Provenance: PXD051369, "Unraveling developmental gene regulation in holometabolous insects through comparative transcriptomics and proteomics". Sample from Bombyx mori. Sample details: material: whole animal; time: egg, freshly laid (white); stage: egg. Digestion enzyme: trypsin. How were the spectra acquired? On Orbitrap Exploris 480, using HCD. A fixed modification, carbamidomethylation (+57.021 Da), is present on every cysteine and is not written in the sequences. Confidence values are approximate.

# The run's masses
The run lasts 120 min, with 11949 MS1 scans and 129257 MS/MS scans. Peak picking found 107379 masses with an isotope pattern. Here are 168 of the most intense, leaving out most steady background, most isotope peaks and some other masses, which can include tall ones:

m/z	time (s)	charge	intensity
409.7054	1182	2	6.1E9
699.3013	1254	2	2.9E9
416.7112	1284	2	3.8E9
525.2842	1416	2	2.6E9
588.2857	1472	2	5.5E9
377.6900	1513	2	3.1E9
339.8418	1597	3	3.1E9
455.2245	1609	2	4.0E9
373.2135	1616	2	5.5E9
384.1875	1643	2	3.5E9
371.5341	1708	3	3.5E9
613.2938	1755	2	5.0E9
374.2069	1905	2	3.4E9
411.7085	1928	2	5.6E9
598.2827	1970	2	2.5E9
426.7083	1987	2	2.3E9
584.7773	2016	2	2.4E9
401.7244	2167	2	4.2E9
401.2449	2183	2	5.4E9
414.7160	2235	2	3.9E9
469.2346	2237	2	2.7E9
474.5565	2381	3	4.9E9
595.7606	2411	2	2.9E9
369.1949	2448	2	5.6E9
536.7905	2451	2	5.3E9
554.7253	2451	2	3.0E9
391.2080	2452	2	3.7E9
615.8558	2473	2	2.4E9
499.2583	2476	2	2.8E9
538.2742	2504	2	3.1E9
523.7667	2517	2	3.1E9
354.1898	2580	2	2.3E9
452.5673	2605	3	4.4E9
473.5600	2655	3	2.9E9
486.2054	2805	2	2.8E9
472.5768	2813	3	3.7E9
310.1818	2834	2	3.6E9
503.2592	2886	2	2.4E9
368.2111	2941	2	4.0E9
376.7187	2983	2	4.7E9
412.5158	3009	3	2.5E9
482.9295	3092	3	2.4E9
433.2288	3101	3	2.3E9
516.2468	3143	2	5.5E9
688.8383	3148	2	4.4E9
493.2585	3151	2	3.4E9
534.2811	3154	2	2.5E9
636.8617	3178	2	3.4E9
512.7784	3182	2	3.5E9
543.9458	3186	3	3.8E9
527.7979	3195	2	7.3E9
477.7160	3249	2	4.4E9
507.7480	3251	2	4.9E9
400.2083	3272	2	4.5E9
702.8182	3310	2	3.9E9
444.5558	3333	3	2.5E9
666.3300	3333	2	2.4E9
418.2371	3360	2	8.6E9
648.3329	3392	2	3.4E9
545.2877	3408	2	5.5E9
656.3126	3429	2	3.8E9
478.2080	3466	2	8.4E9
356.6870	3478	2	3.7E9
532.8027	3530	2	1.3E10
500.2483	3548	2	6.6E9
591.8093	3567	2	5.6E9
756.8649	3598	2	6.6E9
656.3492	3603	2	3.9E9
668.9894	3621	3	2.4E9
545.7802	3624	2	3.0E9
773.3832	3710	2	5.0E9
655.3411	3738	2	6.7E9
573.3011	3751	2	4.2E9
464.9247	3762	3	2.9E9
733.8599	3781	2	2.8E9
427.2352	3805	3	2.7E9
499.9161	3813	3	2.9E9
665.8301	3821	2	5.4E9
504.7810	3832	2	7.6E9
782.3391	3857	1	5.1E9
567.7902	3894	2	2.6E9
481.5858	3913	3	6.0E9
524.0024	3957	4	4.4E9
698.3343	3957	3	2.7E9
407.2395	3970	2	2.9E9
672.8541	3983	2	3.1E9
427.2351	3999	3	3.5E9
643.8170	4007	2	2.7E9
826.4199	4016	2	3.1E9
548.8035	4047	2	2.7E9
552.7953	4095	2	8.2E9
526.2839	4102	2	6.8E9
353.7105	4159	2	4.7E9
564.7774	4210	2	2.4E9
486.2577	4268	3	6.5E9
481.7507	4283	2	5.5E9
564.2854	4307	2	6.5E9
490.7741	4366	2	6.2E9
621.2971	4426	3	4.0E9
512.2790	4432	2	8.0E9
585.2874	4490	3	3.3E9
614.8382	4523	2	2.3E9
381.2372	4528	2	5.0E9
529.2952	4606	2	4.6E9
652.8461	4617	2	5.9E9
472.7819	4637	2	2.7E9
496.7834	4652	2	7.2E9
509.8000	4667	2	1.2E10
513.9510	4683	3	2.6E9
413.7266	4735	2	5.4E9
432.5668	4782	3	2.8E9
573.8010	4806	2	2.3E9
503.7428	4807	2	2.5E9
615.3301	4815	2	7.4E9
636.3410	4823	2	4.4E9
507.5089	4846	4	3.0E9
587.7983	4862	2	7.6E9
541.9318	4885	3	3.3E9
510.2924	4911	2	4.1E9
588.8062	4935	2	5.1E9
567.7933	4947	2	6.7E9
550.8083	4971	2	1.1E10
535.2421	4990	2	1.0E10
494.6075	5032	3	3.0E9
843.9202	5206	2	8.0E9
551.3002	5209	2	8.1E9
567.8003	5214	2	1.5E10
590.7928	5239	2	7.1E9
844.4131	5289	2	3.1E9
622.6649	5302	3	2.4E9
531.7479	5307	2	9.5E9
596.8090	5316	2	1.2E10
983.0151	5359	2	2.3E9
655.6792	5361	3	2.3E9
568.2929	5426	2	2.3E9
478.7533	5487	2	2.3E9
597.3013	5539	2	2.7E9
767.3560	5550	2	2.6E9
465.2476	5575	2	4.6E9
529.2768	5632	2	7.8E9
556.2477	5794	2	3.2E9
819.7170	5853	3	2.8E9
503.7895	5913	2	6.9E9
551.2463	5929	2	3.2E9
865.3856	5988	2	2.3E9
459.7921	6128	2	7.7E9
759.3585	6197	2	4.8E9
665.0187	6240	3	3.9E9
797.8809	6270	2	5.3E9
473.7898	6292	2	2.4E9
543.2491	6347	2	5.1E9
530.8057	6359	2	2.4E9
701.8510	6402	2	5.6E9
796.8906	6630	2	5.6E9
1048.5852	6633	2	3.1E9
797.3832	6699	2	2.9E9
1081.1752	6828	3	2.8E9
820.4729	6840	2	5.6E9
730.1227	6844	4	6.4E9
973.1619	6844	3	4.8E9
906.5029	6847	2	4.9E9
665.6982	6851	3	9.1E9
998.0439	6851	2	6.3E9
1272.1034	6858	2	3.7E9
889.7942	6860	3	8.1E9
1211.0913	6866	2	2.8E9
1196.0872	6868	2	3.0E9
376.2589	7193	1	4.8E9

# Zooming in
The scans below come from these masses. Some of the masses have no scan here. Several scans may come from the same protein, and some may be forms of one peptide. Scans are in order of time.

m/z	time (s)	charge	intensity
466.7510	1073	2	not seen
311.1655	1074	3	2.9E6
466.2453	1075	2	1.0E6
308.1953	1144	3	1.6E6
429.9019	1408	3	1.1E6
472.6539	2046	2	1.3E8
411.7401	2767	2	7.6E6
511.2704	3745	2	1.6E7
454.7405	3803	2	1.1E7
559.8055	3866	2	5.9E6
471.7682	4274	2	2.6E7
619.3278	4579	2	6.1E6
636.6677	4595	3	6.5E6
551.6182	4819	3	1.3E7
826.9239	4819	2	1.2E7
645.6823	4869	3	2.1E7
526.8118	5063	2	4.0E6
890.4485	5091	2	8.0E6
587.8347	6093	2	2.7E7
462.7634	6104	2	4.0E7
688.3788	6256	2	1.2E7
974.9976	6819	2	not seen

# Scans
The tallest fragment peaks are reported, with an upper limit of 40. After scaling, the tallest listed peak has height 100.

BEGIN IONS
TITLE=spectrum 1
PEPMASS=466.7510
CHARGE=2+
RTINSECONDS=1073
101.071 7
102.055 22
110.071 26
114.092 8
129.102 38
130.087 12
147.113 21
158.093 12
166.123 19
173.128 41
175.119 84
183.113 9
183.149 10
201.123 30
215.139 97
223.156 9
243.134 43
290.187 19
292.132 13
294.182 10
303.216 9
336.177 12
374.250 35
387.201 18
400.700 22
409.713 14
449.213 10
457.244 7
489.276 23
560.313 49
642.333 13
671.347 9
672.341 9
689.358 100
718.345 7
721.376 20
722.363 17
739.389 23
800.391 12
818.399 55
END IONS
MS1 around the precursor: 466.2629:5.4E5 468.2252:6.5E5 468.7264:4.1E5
Hits: {"LEEADAKR with an M+1 precursor": "strong"}
Source protein: Clathrin heavy chain (100233163, A0A8R2GAS2)
Explained peaks:
| m/z | ion |
|---|---|
| 689.358 | y6 |
| 215.139 | a2 |
| 175.119 | y1 |
| 818.399 | y7 |
| 560.313 | y5 |
| 243.134 | b2 |
| 374.250 | y3 |
| 489.276 | y4 |
| 400.700 | y7-H2O++ |
| 102.055 | imm. E |
| 158.093 | y1-NH3 |
| 336.177 | y6-H2O++ |
| 800.391 | y7-H2O |
| 671.347 | y6-H2O |
| 303.216 | y2 |
| 457.244 | precursor-H2O++ |

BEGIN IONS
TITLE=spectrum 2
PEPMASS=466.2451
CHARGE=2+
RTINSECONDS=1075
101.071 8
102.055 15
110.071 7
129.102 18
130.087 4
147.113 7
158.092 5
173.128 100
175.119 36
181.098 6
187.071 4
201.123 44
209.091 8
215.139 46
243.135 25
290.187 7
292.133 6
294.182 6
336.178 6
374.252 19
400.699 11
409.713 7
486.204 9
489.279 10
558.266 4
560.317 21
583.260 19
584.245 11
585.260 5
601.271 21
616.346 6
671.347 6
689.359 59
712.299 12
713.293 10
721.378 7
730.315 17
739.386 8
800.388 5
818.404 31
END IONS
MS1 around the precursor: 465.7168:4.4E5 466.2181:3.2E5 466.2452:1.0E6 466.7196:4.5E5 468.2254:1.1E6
Hits: {"LEEADAKR": "very strong"}
Source protein: Clathrin heavy chain (100233163, A0A8R2GAS2)
Explained peaks:
| m/z | ion |
|---|---|
| 689.359 | y6 |
| 215.139 | a2 |
| 175.119 | y1 |
| 818.404 | y7 |
| 243.135 | b2 |
| 560.317 | y5 |
| 374.252 | y3 |
| 102.055 | imm. E |
| 400.699 | y7-H2O++ |
| 489.279 | y4 |
| 336.178 | y6-H2O++ |
| 671.347 | y6-H2O |
| 158.092 | y1-NH3 |
| 800.388 | y7-H2O |
| 187.071 | internal AD |

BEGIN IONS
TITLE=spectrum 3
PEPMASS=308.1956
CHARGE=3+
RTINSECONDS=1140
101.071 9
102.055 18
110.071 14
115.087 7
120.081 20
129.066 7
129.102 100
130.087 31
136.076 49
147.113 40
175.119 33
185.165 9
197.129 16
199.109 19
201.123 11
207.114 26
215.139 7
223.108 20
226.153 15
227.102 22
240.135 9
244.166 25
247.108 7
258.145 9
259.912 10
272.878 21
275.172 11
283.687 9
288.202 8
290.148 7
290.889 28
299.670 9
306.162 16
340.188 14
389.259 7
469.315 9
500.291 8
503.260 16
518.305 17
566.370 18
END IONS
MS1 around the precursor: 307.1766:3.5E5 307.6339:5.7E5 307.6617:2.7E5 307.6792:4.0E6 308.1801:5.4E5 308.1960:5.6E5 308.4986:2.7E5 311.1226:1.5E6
Hits: {"KVEPPKPK": "strong"}
Source protein: Transmembrane protein 214 (A0A8R1WLS5)
Explained peaks:
| m/z | ion |
|---|---|
| 129.102 | y1-H2O |
| 147.113 | y1 |
| 130.087 | y1-NH3 |
| 244.166 | y2 |
| 566.370 | y5 |
| 102.055 | imm. E |
| 226.153 | y2-H2O |
| 340.188 | b3-NH3 |
| 275.172 | y5-NH3++ |
| 283.687 | y5++ |
| 469.315 | y4 |

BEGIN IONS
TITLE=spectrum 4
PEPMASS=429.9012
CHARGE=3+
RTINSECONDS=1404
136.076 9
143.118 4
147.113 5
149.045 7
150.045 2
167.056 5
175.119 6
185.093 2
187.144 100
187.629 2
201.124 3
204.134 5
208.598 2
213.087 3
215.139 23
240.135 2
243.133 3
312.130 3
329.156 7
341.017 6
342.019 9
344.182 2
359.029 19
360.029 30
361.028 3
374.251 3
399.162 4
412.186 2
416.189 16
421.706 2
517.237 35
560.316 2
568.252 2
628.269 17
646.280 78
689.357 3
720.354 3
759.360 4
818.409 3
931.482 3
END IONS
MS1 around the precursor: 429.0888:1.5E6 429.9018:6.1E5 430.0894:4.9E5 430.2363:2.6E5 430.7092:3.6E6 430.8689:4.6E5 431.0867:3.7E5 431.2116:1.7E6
Against scan 2, this peptide measures about 356.21 Da heavier. Recurring here: scan 2's y1, y3, y5, y6 and y7.
Hits: {"VEKLEEADAKR": "strong"}
Source protein: Clathrin heavy chain (100233163, A0A8R2GAS2)
Explained peaks:
| m/z | ion |
|---|---|
| 175.119 | y1 |
| 201.124 | a2 |
| 931.482 | y8 |
| 818.409 | y7 |
| 374.251 | y3 |
| 689.357 | y6 |
| 560.316 | y5 |
| 187.629 | y3++ |

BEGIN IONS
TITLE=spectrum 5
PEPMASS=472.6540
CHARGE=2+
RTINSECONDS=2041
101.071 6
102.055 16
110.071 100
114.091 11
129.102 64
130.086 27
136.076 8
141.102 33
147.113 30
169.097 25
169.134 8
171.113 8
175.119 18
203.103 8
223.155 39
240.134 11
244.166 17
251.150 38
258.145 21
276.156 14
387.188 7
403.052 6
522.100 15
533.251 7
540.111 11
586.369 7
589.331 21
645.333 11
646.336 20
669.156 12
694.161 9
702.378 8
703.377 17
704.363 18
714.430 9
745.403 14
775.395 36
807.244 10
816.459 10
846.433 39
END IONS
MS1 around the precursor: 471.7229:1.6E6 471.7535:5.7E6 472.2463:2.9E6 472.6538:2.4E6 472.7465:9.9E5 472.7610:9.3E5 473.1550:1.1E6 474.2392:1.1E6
Hits: none found

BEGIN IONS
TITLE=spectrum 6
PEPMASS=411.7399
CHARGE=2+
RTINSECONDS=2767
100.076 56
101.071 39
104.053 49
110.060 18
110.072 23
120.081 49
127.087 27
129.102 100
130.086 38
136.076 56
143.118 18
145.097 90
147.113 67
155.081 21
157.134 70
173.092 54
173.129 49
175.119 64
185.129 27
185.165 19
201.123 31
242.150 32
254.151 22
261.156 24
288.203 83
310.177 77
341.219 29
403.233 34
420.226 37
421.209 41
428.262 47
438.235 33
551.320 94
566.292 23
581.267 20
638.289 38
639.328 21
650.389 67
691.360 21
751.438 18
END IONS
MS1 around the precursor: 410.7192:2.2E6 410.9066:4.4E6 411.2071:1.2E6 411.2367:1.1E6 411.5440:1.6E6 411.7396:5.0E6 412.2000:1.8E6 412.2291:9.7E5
Hits: {"ATVLQYK": "very strong"}
Source protein: Transmembrane protein 214 (A0A8R1WLS5)
Explained peaks:
| m/z | ion |
|---|---|
| 129.102 | y1-H2O |
| 551.320 | y4 |
| 145.097 | a2 |
| 310.177 | y2 |
| 147.113 | y1 |
| 650.389 | y5 |
| 136.076 | imm. Y |
| 173.092 | b2 |
| 173.129 | internal TV-CO |
| 421.209 | y3-NH3 |
| 101.071 | imm. Q |
| 130.086 | y1-NH3 |
| 420.226 | y3-H2O |
| 438.235 | y3 |
| 242.150 | internal LQ |
| 201.123 | internal TV |
| 341.219 | internal VLQ |
| 254.151 | b3-H2O |
| 155.081 | b2-H2O |
| 751.438 | y6 |

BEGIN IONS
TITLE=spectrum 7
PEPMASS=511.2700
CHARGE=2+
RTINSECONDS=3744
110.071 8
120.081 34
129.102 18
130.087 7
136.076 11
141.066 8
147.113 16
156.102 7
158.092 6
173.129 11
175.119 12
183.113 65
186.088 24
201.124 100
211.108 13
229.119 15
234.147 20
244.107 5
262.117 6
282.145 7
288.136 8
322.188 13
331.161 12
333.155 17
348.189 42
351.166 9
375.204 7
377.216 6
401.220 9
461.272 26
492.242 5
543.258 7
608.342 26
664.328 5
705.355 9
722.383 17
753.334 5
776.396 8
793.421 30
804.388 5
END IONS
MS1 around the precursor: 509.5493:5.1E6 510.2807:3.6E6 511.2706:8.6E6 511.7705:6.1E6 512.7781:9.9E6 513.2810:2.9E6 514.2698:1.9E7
Hits: {"EVANFLNSK": "very strong"}
Source protein: Transmembrane protein 214 (A0A8R1WLS5)
Explained peaks:
| m/z | ion |
|---|---|
| 201.124 | a2 |
| 348.189 | y3 |
| 120.081 | imm. F |
| 793.421 | y7 |
| 608.342 | y5 |
| 461.272 | y4 |
| 186.088 | internal AN |
| 234.147 | y2 |
| 129.102 | y1-H2O |
| 333.155 | internal ANF |
| 722.383 | y6 |
| 147.113 | y1 |
| 229.119 | b2 |
| 211.108 | b2-H2O |
| 331.161 | y3-NH3 |
| 705.355 | y6-NH3 |
| 776.396 | y7-NH3 |
| 130.087 | y1-NH3 |
| 375.204 | internal NFL |
| 282.145 | b3-H2O |
| 543.258 | b5-H2O |
| 262.117 | internal NF |
| 158.092 | internal AN-CO |

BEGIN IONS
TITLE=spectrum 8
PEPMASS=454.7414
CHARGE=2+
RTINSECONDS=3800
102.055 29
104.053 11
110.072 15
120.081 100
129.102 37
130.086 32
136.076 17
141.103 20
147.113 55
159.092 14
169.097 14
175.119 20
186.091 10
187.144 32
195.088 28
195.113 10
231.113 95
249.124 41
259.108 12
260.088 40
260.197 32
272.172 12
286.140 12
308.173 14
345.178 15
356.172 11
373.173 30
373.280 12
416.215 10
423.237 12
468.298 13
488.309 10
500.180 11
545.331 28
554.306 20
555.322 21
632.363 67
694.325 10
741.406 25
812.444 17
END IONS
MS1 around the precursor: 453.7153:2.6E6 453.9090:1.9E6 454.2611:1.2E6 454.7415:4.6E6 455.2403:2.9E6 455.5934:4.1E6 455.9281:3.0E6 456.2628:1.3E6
Hits: {"EFSGDLIK": "very strong"}
Source protein: Transmembrane protein 214 (A0A8R1WLS5)
Explained peaks:
| m/z | ion |
|---|---|
| 120.081 | imm. F |
| 632.363 | y6 |
| 147.113 | y1 |
| 249.124 | a2 |
| 260.088 | internal SGD |
| 129.102 | y1-H2O |
| 130.086 | y1-NH3 |
| 260.197 | y2 |
| 373.173 | internal SGDL |
| 102.055 | a1 |
| 545.331 | y5 |
| 308.173 | y6-NH3++ |
| 286.140 | internal GDL |
| 373.280 | y3 |
| 259.108 | b2-H2O |
| 488.309 | y4 |

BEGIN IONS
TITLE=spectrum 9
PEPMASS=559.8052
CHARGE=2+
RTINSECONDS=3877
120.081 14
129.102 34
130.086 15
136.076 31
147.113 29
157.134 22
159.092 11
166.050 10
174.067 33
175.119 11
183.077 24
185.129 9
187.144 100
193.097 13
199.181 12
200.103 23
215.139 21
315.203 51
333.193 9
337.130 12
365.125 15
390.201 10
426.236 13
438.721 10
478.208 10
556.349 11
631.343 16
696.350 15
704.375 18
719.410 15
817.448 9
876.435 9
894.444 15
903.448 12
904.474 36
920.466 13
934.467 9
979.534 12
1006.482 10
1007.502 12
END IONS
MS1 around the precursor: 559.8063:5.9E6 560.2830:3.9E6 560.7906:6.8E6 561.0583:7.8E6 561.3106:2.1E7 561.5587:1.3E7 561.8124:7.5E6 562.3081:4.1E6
Hits: {"TLSSVLQDAGK": "very strong"}
Source protein: Transmembrane protein 214 (A0A8R1WLS5)
Explained peaks:
| m/z | ion |
|---|---|
| 187.144 | a2 |
| 904.474 | y9 |
| 129.102 | y1-H2O |
| 147.113 | y1 |
| 215.139 | b2 |
| 631.343 | y6 |
| 130.086 | y1-NH3 |
| 390.201 | y4 |
| 817.448 | y8 |

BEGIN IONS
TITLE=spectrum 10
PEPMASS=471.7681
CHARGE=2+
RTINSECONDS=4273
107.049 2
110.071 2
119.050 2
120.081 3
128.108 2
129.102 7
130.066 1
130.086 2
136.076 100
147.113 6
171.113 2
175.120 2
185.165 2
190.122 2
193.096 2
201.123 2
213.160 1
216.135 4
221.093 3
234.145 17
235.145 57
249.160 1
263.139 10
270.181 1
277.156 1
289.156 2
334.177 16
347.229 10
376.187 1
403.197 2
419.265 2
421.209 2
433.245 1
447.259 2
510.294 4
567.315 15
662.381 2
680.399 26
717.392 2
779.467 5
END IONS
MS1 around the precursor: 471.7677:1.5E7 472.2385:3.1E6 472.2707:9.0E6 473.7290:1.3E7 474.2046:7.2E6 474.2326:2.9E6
Hits: {"YVIGYLSK": "very strong"}
Source protein: Transmembrane protein 214 (A0A8R1WLS5)
Explained peaks:
| m/z | ion |
|---|---|
| 136.076 | imm. Y |
| 235.145 | a2 |
| 680.399 | y6 |
| 234.145 | y2 |
| 334.177 | internal IGY |
| 567.315 | y5 |
| 263.139 | b2 |
| 347.229 | y3 |
| 129.102 | y1-H2O |
| 147.113 | y1 |
| 779.467 | y7 |
| 510.294 | y4 |
| 216.135 | y2-H2O |
| 221.093 | internal GY |
| 130.086 | y1-NH3 |
| 185.165 | internal VI-CO |
| 421.209 | internal GYLS |
| 447.259 | internal IGYL |
| 201.123 | internal LS |
| 171.113 | internal IG |
| 662.381 | y6-H2O |
| 193.096 | internal GY-CO |
| 249.160 | internal YL-CO |
| 213.160 | internal VI |
| 433.245 | b4 |
| 277.156 | internal YL |
| 270.181 | internal VIG |

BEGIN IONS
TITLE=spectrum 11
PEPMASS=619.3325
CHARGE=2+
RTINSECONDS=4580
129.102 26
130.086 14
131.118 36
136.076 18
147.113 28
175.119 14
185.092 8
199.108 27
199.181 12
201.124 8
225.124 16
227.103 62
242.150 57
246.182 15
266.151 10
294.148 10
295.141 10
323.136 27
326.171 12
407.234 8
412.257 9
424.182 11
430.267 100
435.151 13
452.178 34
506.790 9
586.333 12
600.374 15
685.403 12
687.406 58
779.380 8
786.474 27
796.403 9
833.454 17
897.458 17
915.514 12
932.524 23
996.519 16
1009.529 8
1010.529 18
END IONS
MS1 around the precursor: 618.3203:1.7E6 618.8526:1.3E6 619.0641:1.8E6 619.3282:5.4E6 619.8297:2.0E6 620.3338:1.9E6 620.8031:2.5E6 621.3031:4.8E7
Hits: {"LQVTFNQLM[Oxidation]K": "very strong"}
Source protein: Transmembrane protein 214 (A0A8R1WLS5)
Explained peaks:
| m/z | ion |
|---|---|
| 242.150 | b2 |
| 147.113 | y1 |
| 129.102 | y1-H2O |
| 932.524 | y8-CH4SO |
| 833.454 | y7-CH4SO |
| 897.458 | y7 |
| 996.519 | y8 |
| 225.124 | b2-NH3 |
| 130.086 | y1-NH3 |
| 294.148 | y2 |
| 796.403 | y6 |
| 779.380 | y6-NH3 |
| 407.234 | y3 |

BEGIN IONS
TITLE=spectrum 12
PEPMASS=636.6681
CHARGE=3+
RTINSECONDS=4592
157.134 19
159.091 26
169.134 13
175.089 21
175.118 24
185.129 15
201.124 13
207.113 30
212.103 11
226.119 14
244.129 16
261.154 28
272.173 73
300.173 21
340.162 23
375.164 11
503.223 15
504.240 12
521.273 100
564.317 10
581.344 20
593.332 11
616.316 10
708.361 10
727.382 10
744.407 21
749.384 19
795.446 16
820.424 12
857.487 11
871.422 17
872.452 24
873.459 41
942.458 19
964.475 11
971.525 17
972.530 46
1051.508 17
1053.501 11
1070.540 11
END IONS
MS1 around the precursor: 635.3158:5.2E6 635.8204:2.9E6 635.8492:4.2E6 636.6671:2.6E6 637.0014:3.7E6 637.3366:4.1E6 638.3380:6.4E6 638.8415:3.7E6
Hits: {"KLPNQYLSGSALDPYNK": "very strong"}
Source protein: Transmembrane protein 214 (A0A8R1WLS5)
Explained peaks:
| m/z | ion |
|---|---|
| 521.273 | y4 |
| 261.154 | y2 |
| 872.452 | b16-H2O++ |
| 340.162 | internal PNQ |
| 744.407 | b6 |
| 581.344 | b5 |
| 749.384 | y6 |
| 1051.508 | y10 |
| 244.129 | y2-NH3 |
| 503.223 | internal PNQY |
| 820.424 | y7 |
| 504.240 | y4-NH3 |
| 375.164 | internal PYN |
| 964.475 | y9 |
| 857.487 | b7 |
| 727.382 | b6-NH3 |
| 564.317 | b5-NH3 |
Another precursor seems to contribute: MAQAYDFALDK/2 at m/z 636.80, with y5 593.332, y6 708.361, y7 871.422, y8 942.458

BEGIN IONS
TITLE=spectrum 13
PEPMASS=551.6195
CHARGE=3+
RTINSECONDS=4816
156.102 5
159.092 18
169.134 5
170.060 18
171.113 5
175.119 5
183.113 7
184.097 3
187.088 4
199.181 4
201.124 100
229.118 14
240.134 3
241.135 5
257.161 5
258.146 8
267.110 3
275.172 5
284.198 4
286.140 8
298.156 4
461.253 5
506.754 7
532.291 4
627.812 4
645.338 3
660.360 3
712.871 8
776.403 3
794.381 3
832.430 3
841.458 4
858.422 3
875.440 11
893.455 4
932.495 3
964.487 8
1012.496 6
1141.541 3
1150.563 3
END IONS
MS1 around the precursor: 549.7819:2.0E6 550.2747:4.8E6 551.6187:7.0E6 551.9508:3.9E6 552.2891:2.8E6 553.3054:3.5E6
Hits: {"DLGILEHSQQAWQK": "very strong"}
Source protein: Transmembrane protein 214 (A0A8R1WLS5)
Explained peaks:
| m/z | ion |
|---|---|
| 201.124 | a2 |
| 159.092 | imm. W |
| 229.118 | b2 |
| 875.440 | y7 |
| 286.140 | b3 |
| 712.871 | y12++ |
| 258.146 | a3 |
| 506.754 | y8++ |
| 1012.496 | y8 |
| 275.172 | y2 |
| 257.161 | y2-H2O |
| 171.113 | internal LG |
| 461.253 | y3 |
| 627.812 | y10++ |
| 532.291 | y4 |
| 284.198 | internal LGI |
| 1141.541 | y9 |
| 267.110 | internal EH |
| 858.422 | y7-NH3 |

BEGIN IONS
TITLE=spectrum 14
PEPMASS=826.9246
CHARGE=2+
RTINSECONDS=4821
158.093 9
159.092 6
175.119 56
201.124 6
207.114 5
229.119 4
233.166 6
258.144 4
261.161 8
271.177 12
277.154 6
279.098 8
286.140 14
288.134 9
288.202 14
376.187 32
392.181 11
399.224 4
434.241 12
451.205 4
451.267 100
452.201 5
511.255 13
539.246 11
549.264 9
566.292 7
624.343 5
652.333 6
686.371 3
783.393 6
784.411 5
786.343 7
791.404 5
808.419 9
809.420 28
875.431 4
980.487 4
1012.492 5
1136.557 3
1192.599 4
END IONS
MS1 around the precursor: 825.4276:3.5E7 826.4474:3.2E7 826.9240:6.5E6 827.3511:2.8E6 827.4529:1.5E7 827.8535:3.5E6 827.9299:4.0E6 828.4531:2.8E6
Same neutral mass as scan 13, at another charge and at about the same time. Shared peaks include scan 13's b2, b3, y7 and y8.
Hits: {"DLGILEHSQQAWQK": "strong"}
Source protein: Transmembrane protein 214 (A0A8R1WLS5)
Explained peaks:
| m/z | ion |
|---|---|
| 286.140 | b3 |
| 159.092 | imm. W |
| 201.124 | a2 |
| 1012.492 | y8 |
| 258.144 | a3 |
| 399.224 | b4 |
| 1192.599 | b11 |
| 875.431 | y7 |
| 229.119 | b2 |

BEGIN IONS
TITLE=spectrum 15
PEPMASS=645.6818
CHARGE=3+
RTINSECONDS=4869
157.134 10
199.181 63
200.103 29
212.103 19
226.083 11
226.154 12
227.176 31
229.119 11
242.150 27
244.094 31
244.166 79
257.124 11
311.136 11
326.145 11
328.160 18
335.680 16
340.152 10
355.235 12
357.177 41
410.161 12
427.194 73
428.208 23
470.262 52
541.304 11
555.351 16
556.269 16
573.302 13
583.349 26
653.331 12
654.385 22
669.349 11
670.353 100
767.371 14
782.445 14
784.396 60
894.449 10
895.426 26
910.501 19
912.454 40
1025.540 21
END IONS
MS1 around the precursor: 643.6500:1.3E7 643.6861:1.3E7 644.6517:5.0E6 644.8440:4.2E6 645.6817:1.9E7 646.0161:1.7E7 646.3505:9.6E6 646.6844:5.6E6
Hits: unassigned

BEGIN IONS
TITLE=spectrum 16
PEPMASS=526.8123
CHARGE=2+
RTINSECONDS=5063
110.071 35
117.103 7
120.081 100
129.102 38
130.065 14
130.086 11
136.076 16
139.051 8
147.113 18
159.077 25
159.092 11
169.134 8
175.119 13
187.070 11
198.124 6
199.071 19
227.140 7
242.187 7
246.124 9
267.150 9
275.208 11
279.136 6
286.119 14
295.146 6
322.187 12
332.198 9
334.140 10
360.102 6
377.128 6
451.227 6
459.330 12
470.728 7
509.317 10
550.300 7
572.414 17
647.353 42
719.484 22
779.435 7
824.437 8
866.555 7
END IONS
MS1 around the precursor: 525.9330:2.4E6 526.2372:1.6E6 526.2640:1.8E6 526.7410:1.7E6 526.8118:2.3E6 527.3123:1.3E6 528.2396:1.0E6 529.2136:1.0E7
Hits: {"DAFFIALKK": "very strong"}
Source protein: Transmembrane protein 214 (A0A8R1WLS5)
Explained peaks:
| m/z | ion |
|---|---|
| 120.081 | imm. F |
| 129.102 | y1-H2O |
| 159.077 | a2 |
| 719.484 | y6 |
| 147.113 | y1 |
| 572.414 | y5 |
| 459.330 | y4 |
| 187.070 | b2 |
| 275.208 | y2 |
| 130.086 | y1-NH3 |
| 334.140 | b3 |
| 332.198 | internal FIA |
| 267.150 | internal FF-CO |
| 866.555 | y7 |
| 242.187 | internal LK |
| 295.146 | internal FF |

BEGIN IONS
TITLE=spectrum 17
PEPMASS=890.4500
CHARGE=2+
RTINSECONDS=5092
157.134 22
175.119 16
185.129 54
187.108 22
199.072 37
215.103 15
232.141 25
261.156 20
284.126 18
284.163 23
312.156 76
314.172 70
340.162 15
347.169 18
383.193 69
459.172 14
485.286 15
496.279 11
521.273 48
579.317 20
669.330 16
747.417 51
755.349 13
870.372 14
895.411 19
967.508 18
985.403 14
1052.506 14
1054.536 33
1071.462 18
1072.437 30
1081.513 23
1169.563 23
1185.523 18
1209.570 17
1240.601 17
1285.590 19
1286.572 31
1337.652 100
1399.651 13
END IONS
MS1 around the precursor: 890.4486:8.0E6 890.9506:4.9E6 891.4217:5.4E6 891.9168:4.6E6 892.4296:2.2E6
Hits: {"LPNQYLSGSALDPYNK": "weak"}
Source protein: Transmembrane protein 214 (A0A8R1WLS5), if the peptide is right
Explained peaks:
| m/z | ion |
|---|---|
| 521.273 | y4 |
| 261.156 | y2 |

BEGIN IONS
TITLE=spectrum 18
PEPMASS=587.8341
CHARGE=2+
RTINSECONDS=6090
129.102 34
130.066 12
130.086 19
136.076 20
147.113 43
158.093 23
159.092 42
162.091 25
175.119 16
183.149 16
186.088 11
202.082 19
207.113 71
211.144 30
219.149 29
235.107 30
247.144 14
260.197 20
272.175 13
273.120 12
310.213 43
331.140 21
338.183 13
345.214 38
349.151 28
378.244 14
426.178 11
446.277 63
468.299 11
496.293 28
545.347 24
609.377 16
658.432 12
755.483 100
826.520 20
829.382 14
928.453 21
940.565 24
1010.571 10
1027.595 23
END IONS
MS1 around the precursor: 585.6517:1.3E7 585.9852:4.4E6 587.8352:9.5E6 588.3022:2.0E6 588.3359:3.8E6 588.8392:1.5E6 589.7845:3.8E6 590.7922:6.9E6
Hits: {"FSNAPLVWLK": "very strong"}
Source protein: Transmembrane protein 214 (A0A8R1WLS5)
Explained peaks:
| m/z | ion |
|---|---|
| 755.483 | y6 |
| 207.113 | a2 |
| 446.277 | y3 |
| 310.213 | internal PLV |
| 147.113 | y1 |
| 159.092 | imm. W |
| 129.102 | y1-H2O |
| 211.144 | internal PL |
| 235.107 | b2 |
| 349.151 | b3 |
| 496.293 | internal PLVW |
| 940.565 | y8 |
| 545.347 | y4 |
| 1027.595 | y9 |
| 158.093 | internal NA-CO |
| 331.140 | b3-H2O |
| 826.520 | y7 |
| 260.197 | y2 |
| 202.082 | internal SN |
| 130.086 | y1-NH3 |
| 609.377 | internal PLVWL |
| 183.149 | internal PL-CO |
| 378.244 | y6++ |
| 273.120 | internal SNA |
| 658.432 | y5 |
| 186.088 | internal NA |
| 1010.571 | y9-NH3 |

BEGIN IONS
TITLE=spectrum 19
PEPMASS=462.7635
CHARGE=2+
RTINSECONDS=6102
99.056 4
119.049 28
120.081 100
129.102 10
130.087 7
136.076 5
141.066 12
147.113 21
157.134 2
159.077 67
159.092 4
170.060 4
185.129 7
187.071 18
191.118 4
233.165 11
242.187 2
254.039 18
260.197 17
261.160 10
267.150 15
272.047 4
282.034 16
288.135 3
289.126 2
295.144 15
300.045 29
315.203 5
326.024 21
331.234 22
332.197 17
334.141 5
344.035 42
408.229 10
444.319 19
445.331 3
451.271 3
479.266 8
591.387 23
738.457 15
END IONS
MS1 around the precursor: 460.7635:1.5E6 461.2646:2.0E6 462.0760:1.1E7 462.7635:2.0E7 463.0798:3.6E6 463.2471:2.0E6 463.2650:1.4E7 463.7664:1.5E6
Relative to scan 16, the neutral mass is about 128.10 Da lighter. The peaks in common include scan 16's b2, b3 and y1. Shifted by that mass: that scan's y4 to 331.234 (y3 here), y5 to 444.319 (y4 here), y6 to 591.387 (y5 here), y7 to 738.457 (y6 here).
Hits: {"DAFFIALK": "very strong"}
Source protein: Transmembrane protein 214 (A0A8R1WLS5)
Explained peaks:
| m/z | ion |
|---|---|
| 120.081 | imm. F |
| 159.077 | a2 |
| 591.387 | y5 |
| 331.234 | y3 |
| 147.113 | y1 |
| 444.319 | y4 |
| 187.071 | b2 |
| 332.197 | internal FIA |
| 260.197 | y2 |
| 295.144 | internal FF |
| 267.150 | internal FF-CO |
| 738.457 | y6 |
| 233.165 | internal FI-CO |
| 408.229 | internal FFI |
| 261.160 | internal FI |
| 129.102 | y1-H2O |
| 479.266 | internal AFFI |
| 130.087 | y1-NH3 |
| 185.129 | internal IA |
| 334.141 | b3 |
| 157.134 | internal IA-CO |
| 242.187 | y2-H2O |

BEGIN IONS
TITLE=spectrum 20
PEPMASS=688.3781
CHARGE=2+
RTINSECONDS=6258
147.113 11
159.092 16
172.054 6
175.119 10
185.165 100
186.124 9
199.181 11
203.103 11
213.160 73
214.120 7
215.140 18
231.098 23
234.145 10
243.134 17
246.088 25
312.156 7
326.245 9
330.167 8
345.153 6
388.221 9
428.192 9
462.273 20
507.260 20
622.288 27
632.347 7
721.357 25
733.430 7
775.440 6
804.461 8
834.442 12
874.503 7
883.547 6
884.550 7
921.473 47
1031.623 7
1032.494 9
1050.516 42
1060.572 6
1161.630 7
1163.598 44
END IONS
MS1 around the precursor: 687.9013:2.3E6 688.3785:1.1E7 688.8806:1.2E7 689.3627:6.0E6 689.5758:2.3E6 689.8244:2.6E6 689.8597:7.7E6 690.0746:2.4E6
Hits: {"VIIESLVDCLSK": "very strong"}
Source protein: Transmembrane protein 214 (A0A8R1WLS5)
Explained peaks:
| m/z | ion |
|---|---|
| 185.165 | a2 |
| 213.160 | b2 |
| 921.473 | y8 |
| 1163.598 | y10 |
| 1050.516 | y9 |
| 622.288 | y5 |
| 721.357 | y6 |
| 507.260 | y4 |
| 215.140 | internal IE-CO |
| 243.134 | internal IE |
| 834.442 | y7 |
| 147.113 | y1 |
| 234.145 | y2 |
| 326.245 | b3 |
| 330.167 | internal IES |
| 312.156 | internal IES-H2O |

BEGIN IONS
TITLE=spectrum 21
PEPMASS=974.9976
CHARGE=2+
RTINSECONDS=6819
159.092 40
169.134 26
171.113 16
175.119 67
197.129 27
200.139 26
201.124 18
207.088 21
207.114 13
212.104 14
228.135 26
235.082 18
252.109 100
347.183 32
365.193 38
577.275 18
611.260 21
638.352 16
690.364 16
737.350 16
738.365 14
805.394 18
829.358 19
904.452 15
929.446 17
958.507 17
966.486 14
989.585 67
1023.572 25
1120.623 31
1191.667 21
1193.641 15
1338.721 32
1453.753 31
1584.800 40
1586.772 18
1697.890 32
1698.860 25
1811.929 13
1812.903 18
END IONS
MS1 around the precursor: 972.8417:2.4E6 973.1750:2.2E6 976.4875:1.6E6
Hits: {"HNIMDFAMPYLIQTVR": "very strong"}
Source protein: Clathrin heavy chain (100233163, A0A8R2GAS2)
Explained peaks:
| m/z | ion |
|---|---|
| 252.109 | b2 |
| 989.585 | y8 |
| 175.119 | y1 |
| 1584.800 | y13 |
| 365.193 | b3 |
| 1338.721 | y11 |
| 347.183 | b3-H2O |
| 1697.890 | y14 |
| 1453.753 | y12 |
| 1120.623 | y9 |
| 228.135 | internal NI |
| 200.139 | internal NI-CO |
| 611.260 | b5 |
| 1191.667 | y10 |
| 829.358 | b7 |
| 201.124 | internal TV |
| 235.082 | b2-NH3 |
| 966.486 | precursor-NH3++ |
| 1811.929 | y15 |

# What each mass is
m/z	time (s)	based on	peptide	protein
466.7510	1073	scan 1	LEEADAKR with an M+1 precursor	Clathrin heavy chain (A0A8R2GAS2)
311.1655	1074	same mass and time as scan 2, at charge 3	LEEADAKR	Clathrin heavy chain (A0A8R2GAS2)
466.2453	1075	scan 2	LEEADAKR	Clathrin heavy chain (A0A8R2GAS2)
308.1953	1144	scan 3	KVEPPKPK	Transmembrane protein 214 (A0A8R1WLS5)
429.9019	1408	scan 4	VEKLEEADAKR	Clathrin heavy chain (A0A8R2GAS2)
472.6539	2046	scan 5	no label	-
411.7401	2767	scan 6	ATVLQYK	Transmembrane protein 214 (A0A8R1WLS5)
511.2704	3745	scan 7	EVANFLNSK	Transmembrane protein 214 (A0A8R1WLS5)
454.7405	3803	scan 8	EFSGDLIK	Transmembrane protein 214 (A0A8R1WLS5)
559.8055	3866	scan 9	TLSSVLQDAGK	Transmembrane protein 214 (A0A8R1WLS5)
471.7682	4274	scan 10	YVIGYLSK	Transmembrane protein 214 (A0A8R1WLS5)
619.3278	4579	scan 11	LQVTFNQLM[Oxidation]K	Transmembrane protein 214 (A0A8R1WLS5)
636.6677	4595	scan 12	KLPNQYLSGSALDPYNK	Transmembrane protein 214 (A0A8R1WLS5)
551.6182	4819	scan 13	DLGILEHSQQAWQK	Transmembrane protein 214 (A0A8R1WLS5)
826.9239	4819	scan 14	DLGILEHSQQAWQK	Transmembrane protein 214 (A0A8R1WLS5)
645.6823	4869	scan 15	no label	-
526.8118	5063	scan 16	DAFFIALKK	Transmembrane protein 214 (A0A8R1WLS5)
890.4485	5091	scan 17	LPNQYLSGSALDPYNK (uncertain)	Transmembrane protein 214 (A0A8R1WLS5), if the peptide is right
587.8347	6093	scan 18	FSNAPLVWLK	Transmembrane protein 214 (A0A8R1WLS5)
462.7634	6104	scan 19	DAFFIALK	Transmembrane protein 214 (A0A8R1WLS5)
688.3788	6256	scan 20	VIIESLVDCLSK	Transmembrane protein 214 (A0A8R1WLS5)
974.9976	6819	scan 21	HNIMDFAMPYLIQTVR	Clathrin heavy chain (A0A8R2GAS2)

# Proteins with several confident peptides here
- Scans 1, 2, 4 and 21: 3 peptides of Clathrin heavy chain (100233163, A0A8R2GAS2). These scans cover residues 1595-1610 and 1616-1626 of its 1681 residues.
- Scans 3, 6, 7, 8, 9, 10, 11, 12, 13, 14, 16, 18, 19 and 20: 13 peptides of Transmembrane protein 214 (A0A8R1WLS5). These scans cover residues 77-84, 112-130, 159-169, 270-277, 312-319, 336-374, 418-424, 499-512 and 548-556 of its 663 residues. Scan 17 may belong here too.